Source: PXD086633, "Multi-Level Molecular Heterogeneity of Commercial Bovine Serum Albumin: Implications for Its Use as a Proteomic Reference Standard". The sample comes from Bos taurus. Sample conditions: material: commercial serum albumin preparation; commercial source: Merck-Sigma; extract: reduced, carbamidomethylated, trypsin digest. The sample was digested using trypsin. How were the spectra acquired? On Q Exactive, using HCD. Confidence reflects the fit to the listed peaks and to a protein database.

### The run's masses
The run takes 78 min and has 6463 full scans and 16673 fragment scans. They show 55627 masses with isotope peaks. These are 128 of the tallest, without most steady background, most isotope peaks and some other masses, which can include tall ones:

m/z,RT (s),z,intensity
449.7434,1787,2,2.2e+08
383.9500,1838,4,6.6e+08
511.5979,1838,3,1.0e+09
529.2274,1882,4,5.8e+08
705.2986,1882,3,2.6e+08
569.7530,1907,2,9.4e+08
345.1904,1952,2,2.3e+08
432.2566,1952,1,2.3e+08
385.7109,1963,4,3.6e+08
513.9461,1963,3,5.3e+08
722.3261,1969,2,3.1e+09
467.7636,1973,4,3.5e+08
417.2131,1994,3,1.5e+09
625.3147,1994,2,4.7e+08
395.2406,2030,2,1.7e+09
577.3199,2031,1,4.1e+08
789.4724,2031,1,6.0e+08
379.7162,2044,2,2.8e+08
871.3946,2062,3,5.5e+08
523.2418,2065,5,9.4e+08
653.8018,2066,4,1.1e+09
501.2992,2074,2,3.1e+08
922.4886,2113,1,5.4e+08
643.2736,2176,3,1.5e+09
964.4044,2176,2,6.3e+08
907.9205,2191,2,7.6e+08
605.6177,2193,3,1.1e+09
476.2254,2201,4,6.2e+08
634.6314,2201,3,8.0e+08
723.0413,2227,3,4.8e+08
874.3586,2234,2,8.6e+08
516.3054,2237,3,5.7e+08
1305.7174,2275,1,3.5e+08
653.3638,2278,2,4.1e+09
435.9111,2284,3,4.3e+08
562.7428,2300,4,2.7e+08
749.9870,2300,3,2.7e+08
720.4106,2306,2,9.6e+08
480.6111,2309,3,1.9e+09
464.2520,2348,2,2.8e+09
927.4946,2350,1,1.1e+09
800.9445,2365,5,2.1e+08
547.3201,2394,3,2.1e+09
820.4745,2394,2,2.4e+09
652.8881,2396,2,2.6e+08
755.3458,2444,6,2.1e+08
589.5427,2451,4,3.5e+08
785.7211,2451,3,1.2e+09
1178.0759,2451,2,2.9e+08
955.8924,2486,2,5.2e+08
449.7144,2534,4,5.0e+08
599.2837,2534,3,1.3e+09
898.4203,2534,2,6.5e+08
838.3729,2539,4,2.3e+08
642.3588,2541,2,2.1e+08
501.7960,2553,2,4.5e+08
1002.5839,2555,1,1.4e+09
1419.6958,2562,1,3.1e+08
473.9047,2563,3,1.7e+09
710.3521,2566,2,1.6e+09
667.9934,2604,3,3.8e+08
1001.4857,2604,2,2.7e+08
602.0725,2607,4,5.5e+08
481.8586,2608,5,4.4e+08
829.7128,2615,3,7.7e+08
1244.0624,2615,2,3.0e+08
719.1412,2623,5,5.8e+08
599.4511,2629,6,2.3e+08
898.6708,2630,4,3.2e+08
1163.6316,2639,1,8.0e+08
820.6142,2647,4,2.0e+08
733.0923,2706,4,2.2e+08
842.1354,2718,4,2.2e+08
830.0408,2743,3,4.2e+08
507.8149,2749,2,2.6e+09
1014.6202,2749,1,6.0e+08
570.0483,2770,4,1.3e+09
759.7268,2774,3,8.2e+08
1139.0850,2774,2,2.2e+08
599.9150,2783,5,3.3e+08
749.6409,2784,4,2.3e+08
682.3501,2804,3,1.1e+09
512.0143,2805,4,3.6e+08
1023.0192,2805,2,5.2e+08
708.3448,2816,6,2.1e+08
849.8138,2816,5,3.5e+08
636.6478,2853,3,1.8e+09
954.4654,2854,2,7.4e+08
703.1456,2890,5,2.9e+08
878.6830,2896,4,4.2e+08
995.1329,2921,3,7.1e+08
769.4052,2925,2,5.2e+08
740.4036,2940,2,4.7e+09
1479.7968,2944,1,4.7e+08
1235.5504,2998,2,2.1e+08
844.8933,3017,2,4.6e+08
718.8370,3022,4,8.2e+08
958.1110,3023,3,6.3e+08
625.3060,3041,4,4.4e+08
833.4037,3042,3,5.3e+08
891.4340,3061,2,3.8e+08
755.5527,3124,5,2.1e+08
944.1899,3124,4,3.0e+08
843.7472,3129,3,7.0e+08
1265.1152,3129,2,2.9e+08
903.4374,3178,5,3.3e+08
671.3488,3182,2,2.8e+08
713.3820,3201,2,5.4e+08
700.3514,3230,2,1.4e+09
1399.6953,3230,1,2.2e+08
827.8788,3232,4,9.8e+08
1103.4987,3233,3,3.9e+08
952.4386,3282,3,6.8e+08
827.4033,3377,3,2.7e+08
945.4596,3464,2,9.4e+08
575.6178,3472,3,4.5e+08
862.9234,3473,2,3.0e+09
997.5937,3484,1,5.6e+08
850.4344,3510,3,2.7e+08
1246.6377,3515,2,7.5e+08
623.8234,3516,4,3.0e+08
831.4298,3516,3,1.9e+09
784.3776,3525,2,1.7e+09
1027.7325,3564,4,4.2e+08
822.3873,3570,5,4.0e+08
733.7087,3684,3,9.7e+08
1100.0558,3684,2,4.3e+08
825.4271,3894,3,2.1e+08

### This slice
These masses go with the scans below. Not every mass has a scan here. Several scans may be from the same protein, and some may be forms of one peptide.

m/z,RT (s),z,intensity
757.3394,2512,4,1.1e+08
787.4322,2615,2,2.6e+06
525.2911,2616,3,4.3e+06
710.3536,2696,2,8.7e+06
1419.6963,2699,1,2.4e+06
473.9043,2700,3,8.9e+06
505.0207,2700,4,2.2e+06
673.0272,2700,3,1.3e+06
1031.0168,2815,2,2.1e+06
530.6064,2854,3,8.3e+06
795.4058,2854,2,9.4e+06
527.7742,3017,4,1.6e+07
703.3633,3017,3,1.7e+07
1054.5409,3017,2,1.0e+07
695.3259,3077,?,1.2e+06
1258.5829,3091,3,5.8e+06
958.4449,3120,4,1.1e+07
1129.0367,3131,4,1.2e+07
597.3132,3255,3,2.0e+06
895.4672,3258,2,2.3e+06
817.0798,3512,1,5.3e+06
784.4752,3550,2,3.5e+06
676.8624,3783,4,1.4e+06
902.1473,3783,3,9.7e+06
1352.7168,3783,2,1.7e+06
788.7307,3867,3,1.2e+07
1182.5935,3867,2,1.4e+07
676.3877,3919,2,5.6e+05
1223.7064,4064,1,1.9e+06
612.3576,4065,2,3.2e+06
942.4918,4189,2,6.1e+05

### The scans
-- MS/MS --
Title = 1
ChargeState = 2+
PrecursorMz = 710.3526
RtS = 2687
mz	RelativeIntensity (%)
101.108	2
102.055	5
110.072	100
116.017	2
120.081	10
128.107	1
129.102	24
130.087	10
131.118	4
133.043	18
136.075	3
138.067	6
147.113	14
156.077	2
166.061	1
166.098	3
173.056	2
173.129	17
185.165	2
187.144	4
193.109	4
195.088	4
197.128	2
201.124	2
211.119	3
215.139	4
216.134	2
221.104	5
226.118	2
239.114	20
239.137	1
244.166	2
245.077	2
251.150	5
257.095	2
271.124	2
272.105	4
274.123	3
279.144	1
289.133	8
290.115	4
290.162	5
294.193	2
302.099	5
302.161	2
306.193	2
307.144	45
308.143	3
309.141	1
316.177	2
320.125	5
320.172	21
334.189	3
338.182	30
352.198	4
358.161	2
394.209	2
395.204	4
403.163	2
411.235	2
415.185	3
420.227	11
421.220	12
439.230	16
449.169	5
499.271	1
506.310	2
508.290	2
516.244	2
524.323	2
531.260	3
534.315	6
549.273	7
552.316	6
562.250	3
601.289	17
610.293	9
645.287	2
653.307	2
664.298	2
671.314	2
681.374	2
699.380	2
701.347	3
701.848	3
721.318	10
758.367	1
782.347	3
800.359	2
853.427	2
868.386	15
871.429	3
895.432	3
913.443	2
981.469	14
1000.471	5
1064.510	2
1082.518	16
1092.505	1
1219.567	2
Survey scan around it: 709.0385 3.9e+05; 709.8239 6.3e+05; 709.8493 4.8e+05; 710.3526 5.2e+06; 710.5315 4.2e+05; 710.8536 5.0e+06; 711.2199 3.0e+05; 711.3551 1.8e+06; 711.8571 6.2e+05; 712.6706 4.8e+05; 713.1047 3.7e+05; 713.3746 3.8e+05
Proposed peptide: SLHTLFGDELC(cam)K [99%]
Source protein: Albumin (ALB, P02769)
Assigned peaks:
m/z 101.108: immonium K
m/z 102.055: immonium E
m/z 110.072: immonium H
m/z 120.081: immonium F
m/z 129.102: y1-H2O
m/z 130.087: y1-NH3
m/z 133.043: immonium C(cam)
m/z 147.113: y1
m/z 173.056: int. GD
m/z 173.129: a2
m/z 187.144: int. TL-CO
m/z 197.128: int. TL-H2O
m/z 201.124: b2
m/z 211.119: int. HT-CO
m/z 215.139: int. TL
m/z 221.104: int. HT-H2O
m/z 239.114: int. HT
m/z 245.077: int. DE
m/z 251.150: int. LH
m/z 274.123: int. LC(cam)
m/z 289.133: y2-H2O
m/z 290.115: y2-NH3
m/z 302.099: int. GDE
m/z 307.144: y2
m/z 320.125: int. FGD
m/z 320.172: b3-H2O
m/z 334.189: int. LHT-H2O
m/z 338.182: b3
m/z 352.198: int. LHT
m/z 358.161: int. DEL
m/z 403.163: int. ELC(cam)
m/z 411.235: a4
m/z 415.185: int. GDEL
m/z 420.227: y3
m/z 421.220: b4-H2O
m/z 439.230: b4
m/z 449.169: int. FGDE
m/z 531.260: y4-H2O
m/z 549.273: y4
m/z 552.316: b5
m/z 601.289: y10-H2O^2
m/z 610.293: y10^2
m/z 664.298: y5
m/z 681.374: b6-H2O
m/z 699.380: b6
m/z 701.347: precursor-H2O^2
m/z 701.848: precursor-H2O^2+i
m/z 721.318: y6
m/z 853.427: b8-H2O
m/z 868.386: y7
m/z 871.429: b8
m/z 981.469: y8
m/z 1000.471: b9
m/z 1064.510: y9-H2O
m/z 1082.518: y9
m/z 1219.567: y10

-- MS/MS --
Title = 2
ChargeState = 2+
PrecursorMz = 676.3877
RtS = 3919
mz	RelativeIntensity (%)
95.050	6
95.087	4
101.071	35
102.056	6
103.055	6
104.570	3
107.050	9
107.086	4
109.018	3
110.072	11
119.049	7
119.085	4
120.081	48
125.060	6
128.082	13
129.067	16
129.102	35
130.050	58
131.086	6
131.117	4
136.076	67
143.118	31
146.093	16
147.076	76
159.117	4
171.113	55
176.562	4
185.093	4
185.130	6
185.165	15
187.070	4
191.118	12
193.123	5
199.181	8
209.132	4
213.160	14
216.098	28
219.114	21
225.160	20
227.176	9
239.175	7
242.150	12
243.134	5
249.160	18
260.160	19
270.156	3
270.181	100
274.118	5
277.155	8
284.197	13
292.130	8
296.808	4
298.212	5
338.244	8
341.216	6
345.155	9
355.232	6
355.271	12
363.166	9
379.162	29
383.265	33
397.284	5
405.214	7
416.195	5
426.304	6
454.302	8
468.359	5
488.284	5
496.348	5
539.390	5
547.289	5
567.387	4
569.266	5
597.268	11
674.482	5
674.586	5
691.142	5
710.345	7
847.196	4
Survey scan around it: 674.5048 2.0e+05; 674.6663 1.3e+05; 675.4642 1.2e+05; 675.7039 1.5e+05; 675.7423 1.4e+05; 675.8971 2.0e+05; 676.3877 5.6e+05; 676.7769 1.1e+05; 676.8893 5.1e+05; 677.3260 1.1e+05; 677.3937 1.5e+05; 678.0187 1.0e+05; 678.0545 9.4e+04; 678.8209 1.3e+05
Proposed peptide: GLVLIAFSQYLQ [99%]
Source protein: Albumin (ALB, P02769)
Assigned peaks:
m/z 101.071: immonium Q
m/z 120.081: immonium F
m/z 129.067: y1-H2O
m/z 130.050: y1-NH3
m/z 136.076: immonium Y
m/z 143.118: a2
m/z 147.076: y1
m/z 171.113: b2
m/z 185.130: int. IA
m/z 185.165: int. LV-CO
m/z 191.118: int. AF-CO
m/z 199.181: int. LI-CO
m/z 213.160: int. LV
m/z 216.098: int. SQ
m/z 219.114: int. AF
m/z 227.176: int. LI
m/z 242.150: y2-H2O
m/z 243.134: y2-NH3
m/z 249.160: int. YL-CO
m/z 260.160: y2
m/z 270.181: b3
m/z 277.155: int. YL
m/z 292.130: int. QY
m/z 298.212: int. LIA
m/z 345.155: int. FSQ-H2O
m/z 355.271: a4
m/z 363.166: int. FSQ
m/z 379.162: int. SQY
m/z 383.265: b4
m/z 397.284: int. VLIA
m/z 405.214: y3-H2O
m/z 496.348: b5
m/z 539.390: a6
m/z 567.387: b6

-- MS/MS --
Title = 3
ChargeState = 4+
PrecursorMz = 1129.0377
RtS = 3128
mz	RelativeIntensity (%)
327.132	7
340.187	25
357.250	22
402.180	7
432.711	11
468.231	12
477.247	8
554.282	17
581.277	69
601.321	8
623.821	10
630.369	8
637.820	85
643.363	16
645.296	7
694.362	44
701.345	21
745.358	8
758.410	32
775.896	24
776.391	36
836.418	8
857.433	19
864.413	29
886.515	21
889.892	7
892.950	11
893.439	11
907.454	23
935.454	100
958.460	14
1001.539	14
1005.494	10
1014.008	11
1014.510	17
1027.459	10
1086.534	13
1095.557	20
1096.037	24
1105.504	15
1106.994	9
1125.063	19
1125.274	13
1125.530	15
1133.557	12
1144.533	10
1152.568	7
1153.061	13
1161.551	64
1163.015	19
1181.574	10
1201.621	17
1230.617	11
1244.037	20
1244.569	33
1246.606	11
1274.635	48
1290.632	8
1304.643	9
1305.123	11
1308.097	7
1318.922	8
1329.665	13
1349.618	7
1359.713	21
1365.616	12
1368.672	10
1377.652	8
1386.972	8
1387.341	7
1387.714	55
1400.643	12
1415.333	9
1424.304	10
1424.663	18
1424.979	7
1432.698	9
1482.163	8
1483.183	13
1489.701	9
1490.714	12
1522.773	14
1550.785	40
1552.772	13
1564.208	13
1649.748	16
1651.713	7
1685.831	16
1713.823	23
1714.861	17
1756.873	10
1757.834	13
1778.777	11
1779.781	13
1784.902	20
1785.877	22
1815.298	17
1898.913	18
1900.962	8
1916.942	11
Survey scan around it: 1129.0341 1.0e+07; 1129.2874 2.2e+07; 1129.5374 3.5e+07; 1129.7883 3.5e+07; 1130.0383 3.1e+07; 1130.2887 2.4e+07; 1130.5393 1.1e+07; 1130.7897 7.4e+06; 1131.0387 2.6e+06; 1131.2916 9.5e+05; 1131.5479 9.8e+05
Proposed peptide: RHPYFYAPELLYYANKYNGVFQEC(cam)C(cam)QAEDKGAC(cam)LLPK [99%]
Source protein: Albumin (ALB, P02769)
Assigned peaks:
m/z 327.132: int. YY
m/z 340.187: int. PEL
m/z 357.250: y3
m/z 402.180: int. GAC(cam)L
m/z 432.711: b6^2
m/z 468.231: b7^2
m/z 477.247: int. YANK
m/z 554.282: b4
m/z 581.277: b9^2
m/z 601.321: y11^2
m/z 630.369: y5
m/z 637.820: b10^2
m/z 694.362: b11^2
m/z 701.345: b5
m/z 745.358: y13^2
m/z 758.410: y7
m/z 775.896: b12^2
m/z 776.391: b12^2+i
m/z 836.418: a6
m/z 857.433: b13^2
m/z 864.413: b6
m/z 886.515: y8
m/z 889.892: y15^2
m/z 892.950: b14^2
m/z 907.454: a7
m/z 935.454: b7
m/z 1001.539: y9
m/z 1005.494: b16-NH3^2
m/z 1014.008: b16^2
m/z 1014.510: b8-H2O
m/z 1027.459: y17^2
m/z 1086.534: b17-H2O^2
m/z 1095.557: b17^2
m/z 1105.504: y19^2
m/z 1133.557: a9
m/z 1144.533: b9-NH3
m/z 1152.568: b18^2
m/z 1153.061: b18^2+i
m/z 1161.551: b9
m/z 1201.621: y11
m/z 1230.617: b20^2
m/z 1244.037: y21^2
m/z 1274.635: b10
m/z 1308.097: y22^2
m/z 1329.665: y12
m/z 1359.713: a11
m/z 1387.714: b11
m/z 1400.643: y24^2
m/z 1432.698: b23^2
m/z 1482.163: y25^2
m/z 1489.701: y13
m/z 1490.714: y13+i
m/z 1522.773: a12
m/z 1550.785: b12
m/z 1649.748: y14
m/z 1713.823: b13
m/z 1756.873: a14
m/z 1778.777: y15
m/z 1779.781: y15+i
m/z 1784.902: b14
m/z 1898.913: b15

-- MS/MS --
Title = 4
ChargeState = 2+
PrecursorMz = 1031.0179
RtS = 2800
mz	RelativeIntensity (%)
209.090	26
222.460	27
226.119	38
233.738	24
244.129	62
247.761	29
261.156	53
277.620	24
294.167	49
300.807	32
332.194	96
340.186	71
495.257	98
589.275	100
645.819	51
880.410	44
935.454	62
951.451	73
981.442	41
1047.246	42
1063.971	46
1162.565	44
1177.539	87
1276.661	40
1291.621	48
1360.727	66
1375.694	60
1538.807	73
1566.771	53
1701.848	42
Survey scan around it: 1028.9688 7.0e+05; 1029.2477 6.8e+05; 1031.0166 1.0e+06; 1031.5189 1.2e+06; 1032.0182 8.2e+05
Proposed peptide: RHP(ox)YFYAPELLYYANK [70%]; none of these [30%]
Source protein: Albumin (ALB, P02769), if the peptide is right
Assigned peaks:
m/z 244.129: y2-NH3
m/z 261.156: y2
m/z 294.167: b2
m/z 332.194: y3
m/z 340.186: int. PEL
m/z 495.257: y4
m/z 589.275: b9^2
m/z 645.819: b10^2
m/z 880.410: b6
m/z 951.451: b7
m/z 1177.539: b9
m/z 1566.771: b12

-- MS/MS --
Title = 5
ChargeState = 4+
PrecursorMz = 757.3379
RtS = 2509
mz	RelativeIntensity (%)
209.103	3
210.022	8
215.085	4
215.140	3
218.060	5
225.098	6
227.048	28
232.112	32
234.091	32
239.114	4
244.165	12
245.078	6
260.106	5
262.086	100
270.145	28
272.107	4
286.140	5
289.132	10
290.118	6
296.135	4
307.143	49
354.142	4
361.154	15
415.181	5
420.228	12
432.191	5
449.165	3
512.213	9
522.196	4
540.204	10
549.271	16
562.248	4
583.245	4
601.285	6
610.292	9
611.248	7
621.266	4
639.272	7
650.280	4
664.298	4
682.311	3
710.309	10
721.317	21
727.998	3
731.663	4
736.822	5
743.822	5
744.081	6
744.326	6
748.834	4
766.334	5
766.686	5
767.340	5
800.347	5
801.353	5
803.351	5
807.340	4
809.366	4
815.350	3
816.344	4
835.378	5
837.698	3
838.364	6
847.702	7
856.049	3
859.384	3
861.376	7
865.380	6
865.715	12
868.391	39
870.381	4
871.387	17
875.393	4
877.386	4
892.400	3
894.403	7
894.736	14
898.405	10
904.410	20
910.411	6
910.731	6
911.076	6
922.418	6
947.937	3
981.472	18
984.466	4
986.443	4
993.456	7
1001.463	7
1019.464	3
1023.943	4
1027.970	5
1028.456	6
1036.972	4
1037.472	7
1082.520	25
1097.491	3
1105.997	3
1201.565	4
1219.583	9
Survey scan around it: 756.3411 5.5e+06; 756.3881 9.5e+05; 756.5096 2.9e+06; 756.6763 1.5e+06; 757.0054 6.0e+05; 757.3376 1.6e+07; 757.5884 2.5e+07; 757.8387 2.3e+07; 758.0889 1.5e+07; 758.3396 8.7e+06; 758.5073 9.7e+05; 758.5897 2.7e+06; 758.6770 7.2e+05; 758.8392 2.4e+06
Against scan 1, the neutral mass is about 1606.63 Da heavier. Recurring here: scan 1's y4, y5, y6, y7, y8, y9, y10 and y10^2.
Proposed peptide: TC(cam)VADESHAGC(cam)EK(hex)SLHTLFGDELC(cam)K [75%]; none of these [25%]
Source protein: Albumin (ALB, P02769), if the peptide is right
Assigned peaks:
m/z 209.103: int. HA
m/z 215.140: int. TL
m/z 218.060: int. GC(cam)
m/z 225.098: int. SH
m/z 232.112: int. C(cam)V-CO
m/z 234.091: a2
m/z 239.114: int. HT
m/z 245.078: int. DE
m/z 260.106: int. C(cam)V
m/z 262.086: b2
m/z 286.140: int. VAD
m/z 289.132: y2-H2O
m/z 290.118: y2-NH3
m/z 296.135: int. SHA
m/z 307.143: y2
m/z 354.142: int. ESH
m/z 361.154: b3
m/z 415.181: int. VADE
m/z 420.228: y3
m/z 432.191: b4
m/z 449.165: int. FGDE
m/z 549.271: y4
m/z 601.285: y10-H2O^2
m/z 610.292: y10^2
m/z 664.298: y5
m/z 721.317: y6
m/z 865.715: y21^3
m/z 868.391: y7
m/z 922.418: y23^3
m/z 981.472: y8
m/z 1019.464: y16-H2O^2
m/z 1082.520: y9
m/z 1201.565: y10-H2O
m/z 1219.583: y10

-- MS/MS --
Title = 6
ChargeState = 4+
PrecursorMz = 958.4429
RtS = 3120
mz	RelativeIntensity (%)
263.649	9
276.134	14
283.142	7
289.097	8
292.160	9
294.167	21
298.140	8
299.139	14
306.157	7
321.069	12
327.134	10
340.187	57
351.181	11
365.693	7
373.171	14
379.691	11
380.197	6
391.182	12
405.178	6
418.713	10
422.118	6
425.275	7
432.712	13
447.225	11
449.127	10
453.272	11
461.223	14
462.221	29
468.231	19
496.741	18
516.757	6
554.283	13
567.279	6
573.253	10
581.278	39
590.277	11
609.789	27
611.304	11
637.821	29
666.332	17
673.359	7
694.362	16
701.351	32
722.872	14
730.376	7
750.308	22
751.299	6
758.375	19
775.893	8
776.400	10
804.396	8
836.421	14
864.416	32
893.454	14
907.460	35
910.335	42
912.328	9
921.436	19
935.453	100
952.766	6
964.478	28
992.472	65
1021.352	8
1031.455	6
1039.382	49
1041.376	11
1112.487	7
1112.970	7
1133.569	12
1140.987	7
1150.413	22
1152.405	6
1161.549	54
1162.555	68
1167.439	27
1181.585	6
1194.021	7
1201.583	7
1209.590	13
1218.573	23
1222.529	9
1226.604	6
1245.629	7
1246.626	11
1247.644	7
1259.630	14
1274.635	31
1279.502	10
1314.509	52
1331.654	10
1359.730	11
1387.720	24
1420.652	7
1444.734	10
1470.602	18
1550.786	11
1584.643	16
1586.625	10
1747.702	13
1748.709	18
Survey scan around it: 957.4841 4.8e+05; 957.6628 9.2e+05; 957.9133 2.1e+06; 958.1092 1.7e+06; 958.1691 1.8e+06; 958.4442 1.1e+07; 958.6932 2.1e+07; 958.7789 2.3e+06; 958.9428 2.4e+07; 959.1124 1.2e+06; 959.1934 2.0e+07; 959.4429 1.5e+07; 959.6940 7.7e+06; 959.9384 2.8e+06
Relative to scan 3, this peptide measures about 682.38 Da lighter. Shared peaks include that scan's b9, b9^2, b10, b10^2, b11, b11^2, b12 and b12^2. Moved by the same mass, divided by the ion's charge: scan 3's y25^2 to 1140.987 (y18^2 here).
Proposed peptide: RHPYFYAPELLYYANK(cam)YNGVFQEC(cam)C(cam)QAEDK [70%]; none of these [30%]
Source protein: Albumin (ALB, P02769), if the peptide is right
Assigned peaks:
m/z 276.134: int. FQ
m/z 289.097: int. C(cam)Q
m/z 294.167: b2
m/z 298.140: int. APE
m/z 299.139: int. YY-CO
m/z 321.069: int. C(cam)C(cam)
m/z 327.134: int. YY
m/z 340.187: int. PEL
m/z 351.181: b5^2
m/z 373.171: y3-H2O
m/z 391.182: y3
m/z 405.178: int. FQE
m/z 432.712: b6^2
m/z 449.127: int. C(cam)C(cam)Q
m/z 453.272: int. PELL
m/z 462.221: y4
m/z 468.231: b7^2
m/z 516.757: b8^2
m/z 554.283: b4
m/z 573.253: y5-NH3
m/z 581.278: b9^2
m/z 590.277: y5
m/z 637.821: b10^2
m/z 673.359: a5
m/z 694.362: b11^2
m/z 701.351: b5
m/z 750.308: y6
m/z 775.893: b12^2
m/z 776.400: b12^2+i
m/z 836.421: a6
m/z 864.416: b6
m/z 907.460: a7
m/z 910.335: y7
m/z 935.453: b7
m/z 1039.382: y8
m/z 1140.987: y18^2
m/z 1150.413: y9-NH3
m/z 1161.549: b9
m/z 1162.555: b9+i
m/z 1167.439: y9
m/z 1209.590: b19^2
m/z 1222.529: y19^2
m/z 1274.635: b10
m/z 1314.509: y10
m/z 1359.730: a11
m/z 1387.720: b11
m/z 1470.602: y12
m/z 1550.786: b12
m/z 1584.643: y13
m/z 1747.702: y14
m/z 1748.709: y14+i

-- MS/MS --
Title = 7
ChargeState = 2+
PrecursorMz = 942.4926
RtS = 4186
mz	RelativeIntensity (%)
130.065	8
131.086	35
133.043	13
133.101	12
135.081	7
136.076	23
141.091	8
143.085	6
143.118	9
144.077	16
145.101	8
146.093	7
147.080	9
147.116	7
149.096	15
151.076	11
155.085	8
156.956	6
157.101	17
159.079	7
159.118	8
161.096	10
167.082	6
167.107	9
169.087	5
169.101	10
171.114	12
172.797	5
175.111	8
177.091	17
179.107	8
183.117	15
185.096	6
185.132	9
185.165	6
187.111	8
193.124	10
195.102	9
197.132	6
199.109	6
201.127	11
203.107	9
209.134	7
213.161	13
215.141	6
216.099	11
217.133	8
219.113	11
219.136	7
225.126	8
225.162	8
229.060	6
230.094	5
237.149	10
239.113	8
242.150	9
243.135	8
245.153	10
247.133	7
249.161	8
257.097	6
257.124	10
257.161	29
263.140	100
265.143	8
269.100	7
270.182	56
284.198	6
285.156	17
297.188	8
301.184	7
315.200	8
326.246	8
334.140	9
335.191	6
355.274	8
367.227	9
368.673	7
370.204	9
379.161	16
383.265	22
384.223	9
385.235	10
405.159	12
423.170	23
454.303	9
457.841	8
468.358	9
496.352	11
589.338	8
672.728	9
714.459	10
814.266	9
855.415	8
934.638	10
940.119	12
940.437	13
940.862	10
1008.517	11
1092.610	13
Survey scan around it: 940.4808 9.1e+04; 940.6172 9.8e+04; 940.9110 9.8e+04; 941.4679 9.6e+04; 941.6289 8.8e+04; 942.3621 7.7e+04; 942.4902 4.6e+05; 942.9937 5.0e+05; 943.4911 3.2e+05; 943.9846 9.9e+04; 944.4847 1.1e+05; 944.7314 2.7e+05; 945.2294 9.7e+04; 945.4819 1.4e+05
Against scan 2, this peptide measures about 532.21 Da heavier. The peaks in common include scan 2's b2, b3, b4 and b5.
Proposed peptide: GLVLIAFSQYLQQC(cam)PF [99%]
Source protein: Albumin (ALB, P02769)
Assigned peaks:
m/z 133.043: immonium C(cam)
m/z 136.076: immonium Y
m/z 143.118: a2
m/z 171.114: b2
m/z 263.140: y2
m/z 270.182: b3
m/z 326.246: int. LVL
m/z 355.274: a4
m/z 379.161: int. SQY
m/z 383.265: b4
m/z 405.159: y3-H2O
m/z 423.170: y3
m/z 468.358: a5
m/z 496.352: b5
m/z 714.459: b7
m/z 1092.610: b10

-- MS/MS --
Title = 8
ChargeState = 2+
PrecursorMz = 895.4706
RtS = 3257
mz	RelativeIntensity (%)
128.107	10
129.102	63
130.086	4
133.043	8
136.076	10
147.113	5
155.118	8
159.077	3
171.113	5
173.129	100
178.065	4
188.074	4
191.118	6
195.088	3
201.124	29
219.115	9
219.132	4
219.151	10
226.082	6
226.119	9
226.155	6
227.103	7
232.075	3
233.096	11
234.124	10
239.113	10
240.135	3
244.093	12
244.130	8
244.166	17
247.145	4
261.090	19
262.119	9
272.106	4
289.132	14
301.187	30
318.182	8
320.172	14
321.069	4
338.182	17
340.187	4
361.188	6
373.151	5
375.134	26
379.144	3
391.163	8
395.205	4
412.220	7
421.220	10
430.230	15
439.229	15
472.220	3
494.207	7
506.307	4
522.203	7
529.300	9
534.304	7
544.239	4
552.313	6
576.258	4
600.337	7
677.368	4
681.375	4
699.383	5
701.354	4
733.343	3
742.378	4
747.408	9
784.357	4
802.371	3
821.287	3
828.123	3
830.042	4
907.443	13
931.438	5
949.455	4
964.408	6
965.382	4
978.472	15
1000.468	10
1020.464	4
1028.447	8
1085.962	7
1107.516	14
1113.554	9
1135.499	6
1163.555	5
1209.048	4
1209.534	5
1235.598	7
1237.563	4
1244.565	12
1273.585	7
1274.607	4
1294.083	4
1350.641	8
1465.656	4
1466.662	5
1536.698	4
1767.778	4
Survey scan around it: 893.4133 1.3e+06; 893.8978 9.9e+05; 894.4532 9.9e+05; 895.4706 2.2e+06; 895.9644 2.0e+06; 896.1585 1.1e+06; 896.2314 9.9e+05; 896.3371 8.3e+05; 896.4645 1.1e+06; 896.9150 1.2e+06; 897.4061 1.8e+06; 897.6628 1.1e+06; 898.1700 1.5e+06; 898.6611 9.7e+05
Relative to scan 1, the neutral mass is about 370.24 Da heavier. Shared peaks include that scan's b2, b3, b4, b5, b6 and b9. Shifted by that mass: scan 1's y2 to 677.368 (y6 here).
Proposed peptide: SLHTLFGDELC(cam)KVASL [99%]
Source protein: Albumin (ALB, P02769)
Assigned peaks:
m/z 133.043: immonium C(cam)
m/z 173.129: a2
m/z 201.124: b2
m/z 219.132: y2
m/z 318.182: int. LFG
m/z 320.172: b3-H2O
m/z 338.182: b3
m/z 421.220: b4-H2O
m/z 439.229: b4
m/z 534.304: b5-H2O
m/z 552.313: b5
m/z 677.368: y6
m/z 681.375: b6-H2O
m/z 699.383: b6
m/z 701.354: b12^2
m/z 742.378: b13-NH3^2
m/z 1000.468: b9
m/z 1113.554: b10
m/z 1273.585: b11

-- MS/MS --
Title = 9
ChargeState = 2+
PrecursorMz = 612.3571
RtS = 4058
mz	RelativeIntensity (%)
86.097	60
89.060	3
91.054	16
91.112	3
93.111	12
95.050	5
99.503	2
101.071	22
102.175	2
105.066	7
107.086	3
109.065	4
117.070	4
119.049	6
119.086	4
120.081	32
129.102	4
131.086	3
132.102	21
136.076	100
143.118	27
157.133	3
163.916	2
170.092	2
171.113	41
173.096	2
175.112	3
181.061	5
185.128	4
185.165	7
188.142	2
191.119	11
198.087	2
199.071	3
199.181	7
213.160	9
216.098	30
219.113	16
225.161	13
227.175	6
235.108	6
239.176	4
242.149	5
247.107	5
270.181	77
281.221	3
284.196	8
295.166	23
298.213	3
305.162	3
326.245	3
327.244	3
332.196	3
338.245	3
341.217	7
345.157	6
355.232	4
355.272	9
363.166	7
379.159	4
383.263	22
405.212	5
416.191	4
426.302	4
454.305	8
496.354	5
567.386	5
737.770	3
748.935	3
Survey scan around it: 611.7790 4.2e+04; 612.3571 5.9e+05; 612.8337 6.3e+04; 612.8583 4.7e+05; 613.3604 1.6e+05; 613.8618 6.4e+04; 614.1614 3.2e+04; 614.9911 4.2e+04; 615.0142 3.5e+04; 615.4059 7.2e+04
Compared with scan 2, the neutral mass is about 128.06 Da lighter. Shared peaks include that scan's b2, b3, b4, b5 and b6. Moved by the same mass: scan 2's y2 to 132.102 (y1 here).
Proposed peptide: GLVLIAFSQYL [99%]
Source protein: Albumin (ALB, P02769)
Assigned peaks:
m/z 86.097: immonium L/I
m/z 101.071: immonium Q
m/z 120.081: immonium F
m/z 132.102: y1
m/z 136.076: immonium Y
m/z 143.118: a2
m/z 157.133: int. IA-CO
m/z 171.113: b2
m/z 185.128: int. IA
m/z 185.165: int. LV-CO
m/z 191.119: int. AF-CO
m/z 198.087: int. SQ-H2O
m/z 199.181: int. LI-CO
m/z 213.160: int. LV
m/z 216.098: int. SQ
m/z 219.113: int. AF
m/z 227.175: int. LI
m/z 235.108: int. FS
m/z 270.181: b3
m/z 295.166: y2
m/z 298.213: int. LIA
m/z 326.245: int. LVL
m/z 332.196: int. IAF
m/z 345.157: int. FSQ-H2O
m/z 355.272: a4
m/z 363.166: int. FSQ
m/z 379.159: int. SQY
m/z 383.263: b4
m/z 405.212: y3-H2O
m/z 496.354: b5
m/z 567.386: b6

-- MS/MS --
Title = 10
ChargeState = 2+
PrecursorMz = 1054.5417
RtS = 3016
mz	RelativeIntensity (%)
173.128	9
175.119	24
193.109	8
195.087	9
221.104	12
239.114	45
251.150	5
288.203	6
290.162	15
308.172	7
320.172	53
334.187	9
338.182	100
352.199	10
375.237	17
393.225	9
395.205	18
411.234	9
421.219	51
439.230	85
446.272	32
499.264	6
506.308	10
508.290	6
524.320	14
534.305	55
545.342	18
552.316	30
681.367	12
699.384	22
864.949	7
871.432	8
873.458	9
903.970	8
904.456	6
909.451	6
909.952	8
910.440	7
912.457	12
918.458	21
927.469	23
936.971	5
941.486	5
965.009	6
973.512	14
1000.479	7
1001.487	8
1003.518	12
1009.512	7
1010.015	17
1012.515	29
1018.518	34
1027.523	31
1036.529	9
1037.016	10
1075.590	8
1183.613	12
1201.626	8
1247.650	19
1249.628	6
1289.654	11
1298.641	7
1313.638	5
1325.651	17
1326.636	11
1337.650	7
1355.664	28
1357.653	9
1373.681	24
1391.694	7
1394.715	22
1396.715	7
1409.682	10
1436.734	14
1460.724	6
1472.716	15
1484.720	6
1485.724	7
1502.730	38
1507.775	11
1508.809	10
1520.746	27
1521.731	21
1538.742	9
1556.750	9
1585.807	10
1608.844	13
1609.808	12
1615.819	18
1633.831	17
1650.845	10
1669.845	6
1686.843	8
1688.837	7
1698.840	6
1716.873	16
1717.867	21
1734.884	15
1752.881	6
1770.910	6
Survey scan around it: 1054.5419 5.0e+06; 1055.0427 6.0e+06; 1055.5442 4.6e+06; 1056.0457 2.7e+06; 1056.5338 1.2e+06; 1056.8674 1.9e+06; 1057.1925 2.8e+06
Against scan 8, the neutral mass is about 318.14 Da heavier. Recurring here: scan 8's b3, b4, b5, b6 and b9.
Proposed peptide: SLHTLFGDELC(cam)K(hex)VASLR [90%]
Source protein: Albumin (ALB, P02769)
Assigned peaks:
m/z 173.128: a2
m/z 175.119: y1
m/z 288.203: y2
m/z 320.172: b3-H2O
m/z 334.187: int. LHT-H2O
m/z 338.182: b3
m/z 352.199: int. LHT
m/z 375.237: y3
m/z 411.234: a4
m/z 421.219: b4-H2O
m/z 439.230: b4
m/z 446.272: y4
m/z 499.264: int. HTLF
m/z 524.320: a5
m/z 534.305: b5-H2O
m/z 545.342: y5
m/z 552.316: b5
m/z 681.367: b6-H2O
m/z 699.384: b6
m/z 871.432: b8
m/z 1000.479: b9
m/z 1001.487: b9+i
m/z 1391.694: y11-H2O
m/z 1409.682: y11
m/z 1538.742: y12-H2O
m/z 1556.750: y12
m/z 1669.845: y13
m/z 1752.881: y14-H2O
m/z 1770.910: y14

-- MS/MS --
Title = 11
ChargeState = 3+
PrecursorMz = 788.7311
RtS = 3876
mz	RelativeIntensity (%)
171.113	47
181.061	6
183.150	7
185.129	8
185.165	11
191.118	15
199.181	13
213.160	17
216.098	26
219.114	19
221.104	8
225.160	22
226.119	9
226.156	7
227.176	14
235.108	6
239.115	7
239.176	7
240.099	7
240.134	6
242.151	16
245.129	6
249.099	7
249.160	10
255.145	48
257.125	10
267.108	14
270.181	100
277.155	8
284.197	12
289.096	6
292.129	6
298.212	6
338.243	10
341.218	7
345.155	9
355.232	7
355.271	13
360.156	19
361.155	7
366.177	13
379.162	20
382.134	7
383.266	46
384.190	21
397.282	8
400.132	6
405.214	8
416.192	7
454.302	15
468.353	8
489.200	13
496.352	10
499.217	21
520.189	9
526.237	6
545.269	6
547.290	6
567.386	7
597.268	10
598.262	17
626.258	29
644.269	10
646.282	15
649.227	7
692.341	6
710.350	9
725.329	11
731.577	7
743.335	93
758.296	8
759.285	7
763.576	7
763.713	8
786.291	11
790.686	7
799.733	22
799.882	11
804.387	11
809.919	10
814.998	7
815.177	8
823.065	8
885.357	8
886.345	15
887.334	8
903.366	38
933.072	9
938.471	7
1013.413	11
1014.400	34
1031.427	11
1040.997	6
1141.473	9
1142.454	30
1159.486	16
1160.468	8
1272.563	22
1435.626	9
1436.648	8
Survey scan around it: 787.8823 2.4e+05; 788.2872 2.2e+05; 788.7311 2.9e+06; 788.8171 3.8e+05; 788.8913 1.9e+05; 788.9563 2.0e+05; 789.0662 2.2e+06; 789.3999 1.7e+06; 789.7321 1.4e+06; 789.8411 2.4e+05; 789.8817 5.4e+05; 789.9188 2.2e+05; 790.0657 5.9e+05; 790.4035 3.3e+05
Relative to scan 7, the neutral mass is about 480.20 Da heavier. Shared peaks include scan 7's b2, b3, b4 and b5. Shifted by that mass: that scan's y2 to 743.335 (y6 here), y3 to 903.366 (y7 here).
Proposed peptide: GLVLIAFSQYLQQC(cam)PFDEHV [99%]
Source protein: Albumin (ALB, P02769)
Assigned peaks:
m/z 171.113: b2
m/z 185.129: int. IA
m/z 185.165: int. LV-CO
m/z 191.118: int. AF-CO
m/z 199.181: int. LI-CO
m/z 213.160: int. LV
m/z 216.098: int. SQ
m/z 219.114: int. AF
m/z 227.176: int. LI
m/z 235.108: int. FS
m/z 239.115: int. EH-CO
m/z 242.151: int. LQ
m/z 245.129: int. PF
m/z 249.099: int. EH-H2O
m/z 249.160: int. YL-CO
m/z 255.145: y2
m/z 257.125: int. QQ
m/z 267.108: int. EH
m/z 270.181: b3
m/z 277.155: int. YL
m/z 289.096: int. QC(cam)
m/z 292.129: int. QY
m/z 298.212: int. LIA
m/z 355.271: a4
m/z 360.156: int. PFD
m/z 366.177: y3-H2O
m/z 379.162: int. SQY
m/z 382.134: int. DEH
m/z 383.266: b4
m/z 384.190: y3
m/z 397.282: int. VLIA
m/z 405.214: int. QYL
m/z 468.353: a5
m/z 489.200: int. PFDE
m/z 496.352: b5
m/z 499.217: y4
m/z 520.189: int. C(cam)PFD
m/z 567.386: b6
m/z 626.258: int. PFDEH
m/z 646.282: y5
m/z 725.329: y6-H2O
m/z 743.335: y6
m/z 885.357: y7-H2O
m/z 903.366: y7
m/z 1013.413: y8-H2O
m/z 1014.400: y8-NH3
m/z 1031.427: y8
m/z 1141.473: y9-H2O
m/z 1142.454: y9-NH3
m/z 1159.486: y9
m/z 1272.563: y10
m/z 1435.626: y11

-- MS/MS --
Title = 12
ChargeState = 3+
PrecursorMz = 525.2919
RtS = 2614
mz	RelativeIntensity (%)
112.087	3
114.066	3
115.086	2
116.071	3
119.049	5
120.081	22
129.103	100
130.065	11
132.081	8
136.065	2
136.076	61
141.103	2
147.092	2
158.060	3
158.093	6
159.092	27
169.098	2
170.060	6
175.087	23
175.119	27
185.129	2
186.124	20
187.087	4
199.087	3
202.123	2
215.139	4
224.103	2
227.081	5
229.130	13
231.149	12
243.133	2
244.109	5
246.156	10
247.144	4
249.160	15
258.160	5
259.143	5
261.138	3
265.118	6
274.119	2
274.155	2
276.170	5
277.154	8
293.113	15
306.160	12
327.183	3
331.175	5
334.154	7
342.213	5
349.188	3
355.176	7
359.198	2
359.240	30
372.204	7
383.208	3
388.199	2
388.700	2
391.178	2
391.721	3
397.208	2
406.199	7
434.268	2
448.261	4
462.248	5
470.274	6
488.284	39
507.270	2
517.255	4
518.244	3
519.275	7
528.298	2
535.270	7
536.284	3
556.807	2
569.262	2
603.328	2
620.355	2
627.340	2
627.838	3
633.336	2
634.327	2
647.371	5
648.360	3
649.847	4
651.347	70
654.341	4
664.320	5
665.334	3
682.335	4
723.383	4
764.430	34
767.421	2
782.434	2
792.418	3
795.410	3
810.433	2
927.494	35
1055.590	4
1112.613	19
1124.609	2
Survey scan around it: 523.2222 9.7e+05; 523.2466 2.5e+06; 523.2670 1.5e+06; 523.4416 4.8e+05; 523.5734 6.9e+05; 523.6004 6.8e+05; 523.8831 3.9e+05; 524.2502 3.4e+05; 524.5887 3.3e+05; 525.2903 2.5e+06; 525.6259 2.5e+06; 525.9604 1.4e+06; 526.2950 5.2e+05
Proposed peptide: KFWGKYLYEIAR [99%]
Source protein: Albumin (ALB, P02769)
Assigned peaks:
m/z 112.087: immonium R-NH3
m/z 120.081: immonium F
m/z 136.076: immonium Y
m/z 158.093: y1-NH3
m/z 159.092: immonium W
m/z 175.119: y1
m/z 185.129: int. IA
m/z 186.124: int. GK
m/z 215.139: int. EI-CO
m/z 229.130: y2-NH3
m/z 243.133: int. EI
m/z 244.109: int. WG
m/z 246.156: y2
m/z 249.160: int. YL-CO
m/z 258.160: b2-H2O
m/z 259.143: b2-NH3
m/z 265.118: int. YE-CO
m/z 276.170: b2
m/z 277.154: int. YL
m/z 293.113: int. YE
m/z 306.160: int. FW-CO
m/z 334.154: int. FW
m/z 342.213: y3-NH3
m/z 349.188: int. GKY
m/z 359.240: y3
m/z 372.204: int. WGK
m/z 391.178: int. FWG
m/z 397.208: b6-NH3^2
m/z 406.199: int. LYE
m/z 462.248: b3
m/z 470.274: y4-H2O
m/z 488.284: y4
m/z 519.275: b4
m/z 528.298: y8^2
m/z 535.270: int. WGKY
m/z 556.807: y9^2
m/z 569.262: int. YLYE
m/z 633.336: y5-H2O
m/z 647.371: b5
m/z 649.847: y10^2
m/z 651.347: y5
m/z 723.383: y11^2
m/z 764.430: y6
m/z 782.434: a6
m/z 792.418: b6-H2O
m/z 810.433: b6
m/z 927.494: y7
m/z 1055.590: y8
m/z 1112.613: y9

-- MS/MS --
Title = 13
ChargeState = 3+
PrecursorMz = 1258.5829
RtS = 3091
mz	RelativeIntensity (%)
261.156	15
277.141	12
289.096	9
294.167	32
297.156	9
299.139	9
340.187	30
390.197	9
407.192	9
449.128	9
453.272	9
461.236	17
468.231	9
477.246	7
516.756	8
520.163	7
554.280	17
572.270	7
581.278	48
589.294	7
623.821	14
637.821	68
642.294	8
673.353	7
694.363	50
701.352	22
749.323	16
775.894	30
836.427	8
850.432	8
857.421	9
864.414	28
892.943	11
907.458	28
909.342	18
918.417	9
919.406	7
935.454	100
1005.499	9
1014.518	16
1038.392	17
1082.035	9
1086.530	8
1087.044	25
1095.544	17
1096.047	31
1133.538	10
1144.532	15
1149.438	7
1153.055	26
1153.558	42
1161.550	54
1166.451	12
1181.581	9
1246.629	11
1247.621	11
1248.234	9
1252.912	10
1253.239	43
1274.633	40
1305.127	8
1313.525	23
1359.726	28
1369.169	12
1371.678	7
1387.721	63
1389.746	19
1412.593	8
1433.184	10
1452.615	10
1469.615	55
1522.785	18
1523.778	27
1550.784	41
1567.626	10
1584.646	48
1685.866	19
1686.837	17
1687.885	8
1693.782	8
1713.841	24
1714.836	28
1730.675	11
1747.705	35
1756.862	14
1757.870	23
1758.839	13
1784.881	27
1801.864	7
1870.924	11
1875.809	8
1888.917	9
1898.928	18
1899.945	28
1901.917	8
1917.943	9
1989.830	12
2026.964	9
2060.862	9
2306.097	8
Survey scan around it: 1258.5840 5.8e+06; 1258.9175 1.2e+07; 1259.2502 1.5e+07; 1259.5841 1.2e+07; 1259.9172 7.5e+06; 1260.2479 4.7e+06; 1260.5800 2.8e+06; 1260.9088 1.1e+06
Relative to scan 3, the neutral mass is about 739.39 Da lighter. The peaks in common include scan 3's b12, b12^2, b13, b13^2, b14, b14^2, b15 and b17^2.
Proposed peptide: RHPYFYAPELLYYANKYNGVFQEC(cam)C(cam)QAEDK [98%]
Source protein: Albumin (ALB, P02769)
Assigned peaks:
m/z 277.141: b2-NH3
m/z 289.096: int. C(cam)Q
m/z 294.167: b2
m/z 340.187: int. PEL
m/z 449.128: int. C(cam)C(cam)Q
m/z 453.272: int. PELL
m/z 468.231: b7^2
m/z 477.246: int. YANK
m/z 516.756: b8^2
m/z 520.163: int. C(cam)C(cam)QA
m/z 554.280: b4
m/z 572.270: y5-H2O
m/z 581.278: b9^2
m/z 637.821: b10^2
m/z 642.294: int. PYFYA
m/z 673.353: a5
m/z 694.363: b11^2
m/z 701.352: b5
m/z 775.894: b12^2
m/z 857.421: b13^2
m/z 864.414: b6
m/z 892.943: b14^2
m/z 907.458: a7
m/z 918.417: b7-NH3
m/z 935.454: b7
m/z 1005.499: b16-NH3^2
m/z 1086.530: b17-H2O^2
m/z 1087.044: b17-NH3^2
m/z 1095.544: b17^2
m/z 1096.047: b17^2+i
m/z 1144.532: b9-NH3
m/z 1149.438: y9-H2O
m/z 1161.550: b9
m/z 1252.912: precursor-NH3^3
m/z 1253.239: precursor-NH3^3+i
m/z 1274.633: b10
m/z 1359.726: a11
m/z 1387.721: b11
m/z 1522.785: a12
m/z 1523.778: a12+i
m/z 1550.784: b12
m/z 1567.626: y13-NH3
m/z 1584.646: y13
m/z 1713.841: b13
m/z 1714.836: b13+i
m/z 1730.675: y14-NH3
m/z 1747.705: y14
m/z 1784.881: b14
m/z 1870.924: a15
m/z 1875.809: y15
m/z 1898.928: b15
m/z 1899.945: b15+i
m/z 1989.830: y16
m/z 2060.862: y17

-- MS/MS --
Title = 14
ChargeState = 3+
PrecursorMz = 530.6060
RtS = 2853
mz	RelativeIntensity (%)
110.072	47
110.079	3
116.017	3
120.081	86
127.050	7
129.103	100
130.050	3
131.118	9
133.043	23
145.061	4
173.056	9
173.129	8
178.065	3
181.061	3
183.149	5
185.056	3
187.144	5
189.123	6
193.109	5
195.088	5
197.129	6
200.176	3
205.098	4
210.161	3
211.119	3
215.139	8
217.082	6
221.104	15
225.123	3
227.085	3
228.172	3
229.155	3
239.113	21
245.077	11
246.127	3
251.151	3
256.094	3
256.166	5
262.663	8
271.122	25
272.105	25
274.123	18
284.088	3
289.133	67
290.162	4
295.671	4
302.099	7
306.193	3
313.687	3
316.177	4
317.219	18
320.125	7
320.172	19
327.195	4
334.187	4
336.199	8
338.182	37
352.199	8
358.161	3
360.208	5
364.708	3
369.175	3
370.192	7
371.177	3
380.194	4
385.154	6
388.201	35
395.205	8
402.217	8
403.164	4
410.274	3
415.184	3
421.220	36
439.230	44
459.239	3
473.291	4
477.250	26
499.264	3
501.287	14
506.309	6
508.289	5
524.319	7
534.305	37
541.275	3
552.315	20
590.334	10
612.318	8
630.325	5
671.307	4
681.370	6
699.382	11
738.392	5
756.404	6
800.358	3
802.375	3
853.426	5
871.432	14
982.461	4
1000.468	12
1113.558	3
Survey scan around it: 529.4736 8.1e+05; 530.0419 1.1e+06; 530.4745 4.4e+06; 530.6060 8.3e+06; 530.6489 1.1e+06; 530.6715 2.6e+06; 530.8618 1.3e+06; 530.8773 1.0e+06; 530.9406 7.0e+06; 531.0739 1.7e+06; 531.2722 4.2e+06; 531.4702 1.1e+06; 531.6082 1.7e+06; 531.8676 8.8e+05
Relative to scan 1, this peptide measures about 170.11 Da heavier. The peaks in common include scan 1's b3, b4, b5, b6, b8 and b9. Shifted by that mass: scan 1's y1 to 317.219 (y3 here), y2 to 477.250 (y4 here), y3 to 590.334 (y5 here).
Proposed peptide: SLHTLFGDELC(cam)KVA [99%]
Source protein: Albumin (ALB, P02769)
Assigned peaks:
m/z 110.072: immonium H
m/z 120.081: immonium F
m/z 133.043: immonium C(cam)
m/z 145.061: int. GD-CO
m/z 173.056: int. GD
m/z 173.129: a2
m/z 187.144: int. TL-CO
m/z 189.123: y2
m/z 197.129: int. TL-H2O
m/z 200.176: int. KV-CO
m/z 205.098: int. FG
m/z 211.119: int. HT-CO
m/z 215.139: int. TL
m/z 217.082: int. DE-CO
m/z 221.104: int. HT-H2O
m/z 228.172: int. KV
m/z 239.113: int. HT
m/z 245.077: int. DE
m/z 246.127: int. LC(cam)-CO
m/z 251.151: int. LH
m/z 274.123: int. LC(cam)
m/z 284.088: int. GDE-H2O
m/z 289.133: int. C(cam)K
m/z 295.671: y5^2
m/z 302.099: int. GDE
m/z 317.219: y3
m/z 320.125: int. FGD
m/z 320.172: b3-H2O
m/z 334.187: int. LHT-H2O
m/z 338.182: b3
m/z 352.199: int. LHT
m/z 358.161: int. DEL
m/z 385.154: int. ELC(cam)-H2O
m/z 388.201: int. C(cam)KV
m/z 402.217: int. LC(cam)K
m/z 403.164: int. ELC(cam)
m/z 415.184: int. GDEL
m/z 421.220: b4-H2O
m/z 439.230: b4
m/z 459.239: y4-H2O
m/z 477.250: y4
m/z 499.264: int. HTLF
m/z 501.287: int. LC(cam)KV
m/z 524.319: a5
m/z 534.305: b5-H2O
m/z 552.315: b5
m/z 590.334: y5
m/z 681.370: b6-H2O
m/z 699.382: b6
m/z 738.392: b7-H2O
m/z 756.404: b7
m/z 853.426: b8-H2O
m/z 871.432: b8
m/z 982.461: b9-H2O
m/z 1000.468: b9
m/z 1113.558: b10

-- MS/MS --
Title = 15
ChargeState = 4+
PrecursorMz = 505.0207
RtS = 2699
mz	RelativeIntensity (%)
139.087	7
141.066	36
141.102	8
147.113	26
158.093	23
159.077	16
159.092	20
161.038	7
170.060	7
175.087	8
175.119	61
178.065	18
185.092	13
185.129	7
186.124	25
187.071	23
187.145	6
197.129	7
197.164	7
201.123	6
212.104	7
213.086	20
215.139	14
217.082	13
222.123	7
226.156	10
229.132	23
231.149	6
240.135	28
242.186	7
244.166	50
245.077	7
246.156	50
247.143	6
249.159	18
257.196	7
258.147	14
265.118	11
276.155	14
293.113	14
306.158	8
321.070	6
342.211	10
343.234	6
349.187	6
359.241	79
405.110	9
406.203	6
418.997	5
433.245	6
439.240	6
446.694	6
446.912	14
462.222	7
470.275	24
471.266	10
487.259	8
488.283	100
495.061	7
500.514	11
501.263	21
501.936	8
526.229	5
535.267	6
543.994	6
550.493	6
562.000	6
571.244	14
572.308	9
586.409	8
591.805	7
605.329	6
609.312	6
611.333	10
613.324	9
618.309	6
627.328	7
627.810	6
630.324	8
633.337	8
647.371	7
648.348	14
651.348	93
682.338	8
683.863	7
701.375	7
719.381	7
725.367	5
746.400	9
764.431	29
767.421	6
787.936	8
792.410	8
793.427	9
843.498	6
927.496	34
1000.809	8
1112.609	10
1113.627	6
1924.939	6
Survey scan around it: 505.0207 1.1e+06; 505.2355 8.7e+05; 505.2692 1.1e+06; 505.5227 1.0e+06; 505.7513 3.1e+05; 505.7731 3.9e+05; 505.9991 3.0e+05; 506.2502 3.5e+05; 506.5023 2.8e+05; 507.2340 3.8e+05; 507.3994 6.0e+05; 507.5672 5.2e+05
Compared with scan 12, the neutral mass is about 443.20 Da heavier. The peaks in common include scan 12's y1, y2, y3, y4, y5, y6, y7 and y9.
Proposed peptide: ADEKKFWGKYLYEIAR [99%]
Source protein: Albumin (ALB, P02769)
Assigned peaks:
m/z 158.093: y1-NH3
m/z 159.077: a2
m/z 159.092: immonium W
m/z 175.119: y1
m/z 185.129: int. IA
m/z 186.124: int. GK
m/z 187.071: b2
m/z 217.082: int. DE-CO
m/z 229.132: y2-NH3
m/z 240.135: int. EK-H2O
m/z 245.077: int. DE
m/z 246.156: y2
m/z 257.196: int. KK
m/z 258.147: int. EK
m/z 265.118: int. YE-CO
m/z 293.113: int. YE
m/z 342.211: y3-NH3
m/z 349.187: int. GKY
m/z 359.241: y3
m/z 470.275: y4-H2O
m/z 487.259: y15^4
m/z 488.283: y4
m/z 500.514: precursor-H2O^4
m/z 535.267: int. WGKY
m/z 572.308: b5
m/z 618.309: b10-H2O^2
m/z 633.337: y5-H2O
m/z 651.348: y5
m/z 683.863: b11^2
m/z 764.431: y6
m/z 927.496: y7
m/z 1112.609: y9

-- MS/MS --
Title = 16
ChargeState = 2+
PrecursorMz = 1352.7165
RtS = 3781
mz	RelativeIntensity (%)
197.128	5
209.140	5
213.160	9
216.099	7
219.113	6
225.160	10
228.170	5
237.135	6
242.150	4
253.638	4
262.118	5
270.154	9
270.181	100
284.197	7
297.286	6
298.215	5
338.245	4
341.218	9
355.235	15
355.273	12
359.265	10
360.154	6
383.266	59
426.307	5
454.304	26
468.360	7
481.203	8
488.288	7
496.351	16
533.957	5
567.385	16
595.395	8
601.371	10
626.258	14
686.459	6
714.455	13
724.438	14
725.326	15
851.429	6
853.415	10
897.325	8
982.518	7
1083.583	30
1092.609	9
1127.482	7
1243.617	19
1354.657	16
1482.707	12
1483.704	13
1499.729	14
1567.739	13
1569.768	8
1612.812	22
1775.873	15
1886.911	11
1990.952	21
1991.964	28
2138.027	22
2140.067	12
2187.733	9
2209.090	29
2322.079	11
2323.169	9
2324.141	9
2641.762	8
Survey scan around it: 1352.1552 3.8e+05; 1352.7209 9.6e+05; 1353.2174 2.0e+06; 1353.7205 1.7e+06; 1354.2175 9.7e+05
Against scan 11, the neutral mass is about 340.25 Da heavier. Recurring here: scan 11's b3, b4, b5 and b6. Moved by the same mass: scan 11's y2 to 595.395 (y5 here), y3 to 724.438 (y6 here), y6 to 1083.583 (y9 here), y7 to 1243.617 (y10 here), y9 to 1499.729 (y12 here).
Proposed peptide: GLVLIAFSQYLQQC(cam)PFDEHVKLV [99%]
Source protein: Albumin (ALB, P02769)
Assigned peaks:
m/z 209.140: int. HV-CO
m/z 213.160: y2-H2O
m/z 216.099: int. SQ
m/z 219.113: int. AF
m/z 228.170: int. VK
m/z 237.135: int. HV
m/z 242.150: int. LQ
m/z 270.181: b3
m/z 298.215: int. LIA
m/z 355.273: a4
m/z 359.265: y3
m/z 360.154: int. PFD
m/z 383.266: b4
m/z 481.203: int. DEHV
m/z 496.351: b5
m/z 567.385: b6
m/z 595.395: y5
m/z 626.258: int. PFDEH
m/z 686.459: a7
m/z 714.455: b7
m/z 724.438: y6
m/z 725.326: int. PFDEHV
m/z 1083.583: y9
m/z 1092.609: b10
m/z 1243.617: y10
m/z 1354.657: y11-NH3
m/z 1482.707: y12-NH3
m/z 1483.704: y12-NH3+i
m/z 1499.729: y12
m/z 1612.812: y13
m/z 1775.873: y14
m/z 1886.911: y15-NH3
m/z 1990.952: y16
m/z 1991.964: y16+i
m/z 2138.027: y17
m/z 2209.090: y18

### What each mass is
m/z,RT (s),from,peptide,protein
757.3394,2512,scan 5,TC(cam)VADESHAGC(cam)EK(hex)SLHTLFGDELC(cam)K (uncertain),"ALB, if the peptide is right"
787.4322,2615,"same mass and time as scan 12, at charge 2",KFWGKYLYEIAR,ALB
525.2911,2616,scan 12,KFWGKYLYEIAR,ALB
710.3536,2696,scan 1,SLHTLFGDELC(cam)K,ALB
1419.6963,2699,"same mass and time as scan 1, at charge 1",SLHTLFGDELC(cam)K,ALB
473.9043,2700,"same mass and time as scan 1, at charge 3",SLHTLFGDELC(cam)K,ALB
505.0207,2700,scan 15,ADEKKFWGKYLYEIAR,ALB
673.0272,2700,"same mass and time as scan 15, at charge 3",ADEKKFWGKYLYEIAR,ALB
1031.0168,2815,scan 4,RHP(ox)YFYAPELLYYANK (uncertain),"ALB, if the peptide is right"
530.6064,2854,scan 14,SLHTLFGDELC(cam)KVA,ALB
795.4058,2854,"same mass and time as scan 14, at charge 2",SLHTLFGDELC(cam)KVA,ALB
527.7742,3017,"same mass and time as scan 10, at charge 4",SLHTLFGDELC(cam)K(hex)VASLR,ALB
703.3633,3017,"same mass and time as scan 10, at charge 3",SLHTLFGDELC(cam)K(hex)VASLR,ALB
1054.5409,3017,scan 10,SLHTLFGDELC(cam)K(hex)VASLR,ALB
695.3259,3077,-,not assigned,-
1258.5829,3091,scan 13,RHPYFYAPELLYYANKYNGVFQEC(cam)C(cam)QAEDK,ALB
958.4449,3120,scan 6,RHPYFYAPELLYYANK(cam)YNGVFQEC(cam)C(cam)QAEDK (uncertain),"ALB, if the peptide is right"
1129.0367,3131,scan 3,RHPYFYAPELLYYANKYNGVFQEC(cam)C(cam)QAEDKGAC(cam)LLPK,ALB
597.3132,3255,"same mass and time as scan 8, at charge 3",SLHTLFGDELC(cam)KVASL,ALB
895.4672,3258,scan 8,SLHTLFGDELC(cam)KVASL,ALB
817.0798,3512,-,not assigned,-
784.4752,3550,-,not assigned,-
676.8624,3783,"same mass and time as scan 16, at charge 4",GLVLIAFSQYLQQC(cam)PFDEHVKLV,ALB
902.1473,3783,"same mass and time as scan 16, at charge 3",GLVLIAFSQYLQQC(cam)PFDEHVKLV,ALB
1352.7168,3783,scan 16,GLVLIAFSQYLQQC(cam)PFDEHVKLV,ALB
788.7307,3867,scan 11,GLVLIAFSQYLQQC(cam)PFDEHV,ALB
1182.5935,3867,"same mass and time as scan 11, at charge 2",GLVLIAFSQYLQQC(cam)PFDEHV,ALB
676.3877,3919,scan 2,GLVLIAFSQYLQ,ALB
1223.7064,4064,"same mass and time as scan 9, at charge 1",GLVLIAFSQYL,ALB
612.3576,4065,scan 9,GLVLIAFSQYL,ALB
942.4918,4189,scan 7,GLVLIAFSQYLQQC(cam)PF,ALB

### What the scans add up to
- Scans 1, 2, 3, 7, 8, 9, 10, 11, 12, 13, 14, 15 and 16: 13 peptides of Albumin (ALB, P02769). These scans cover residues 45-67, 89-105 and 152-204 of its 607 residues. Scans 4, 5 and 6 may belong here too.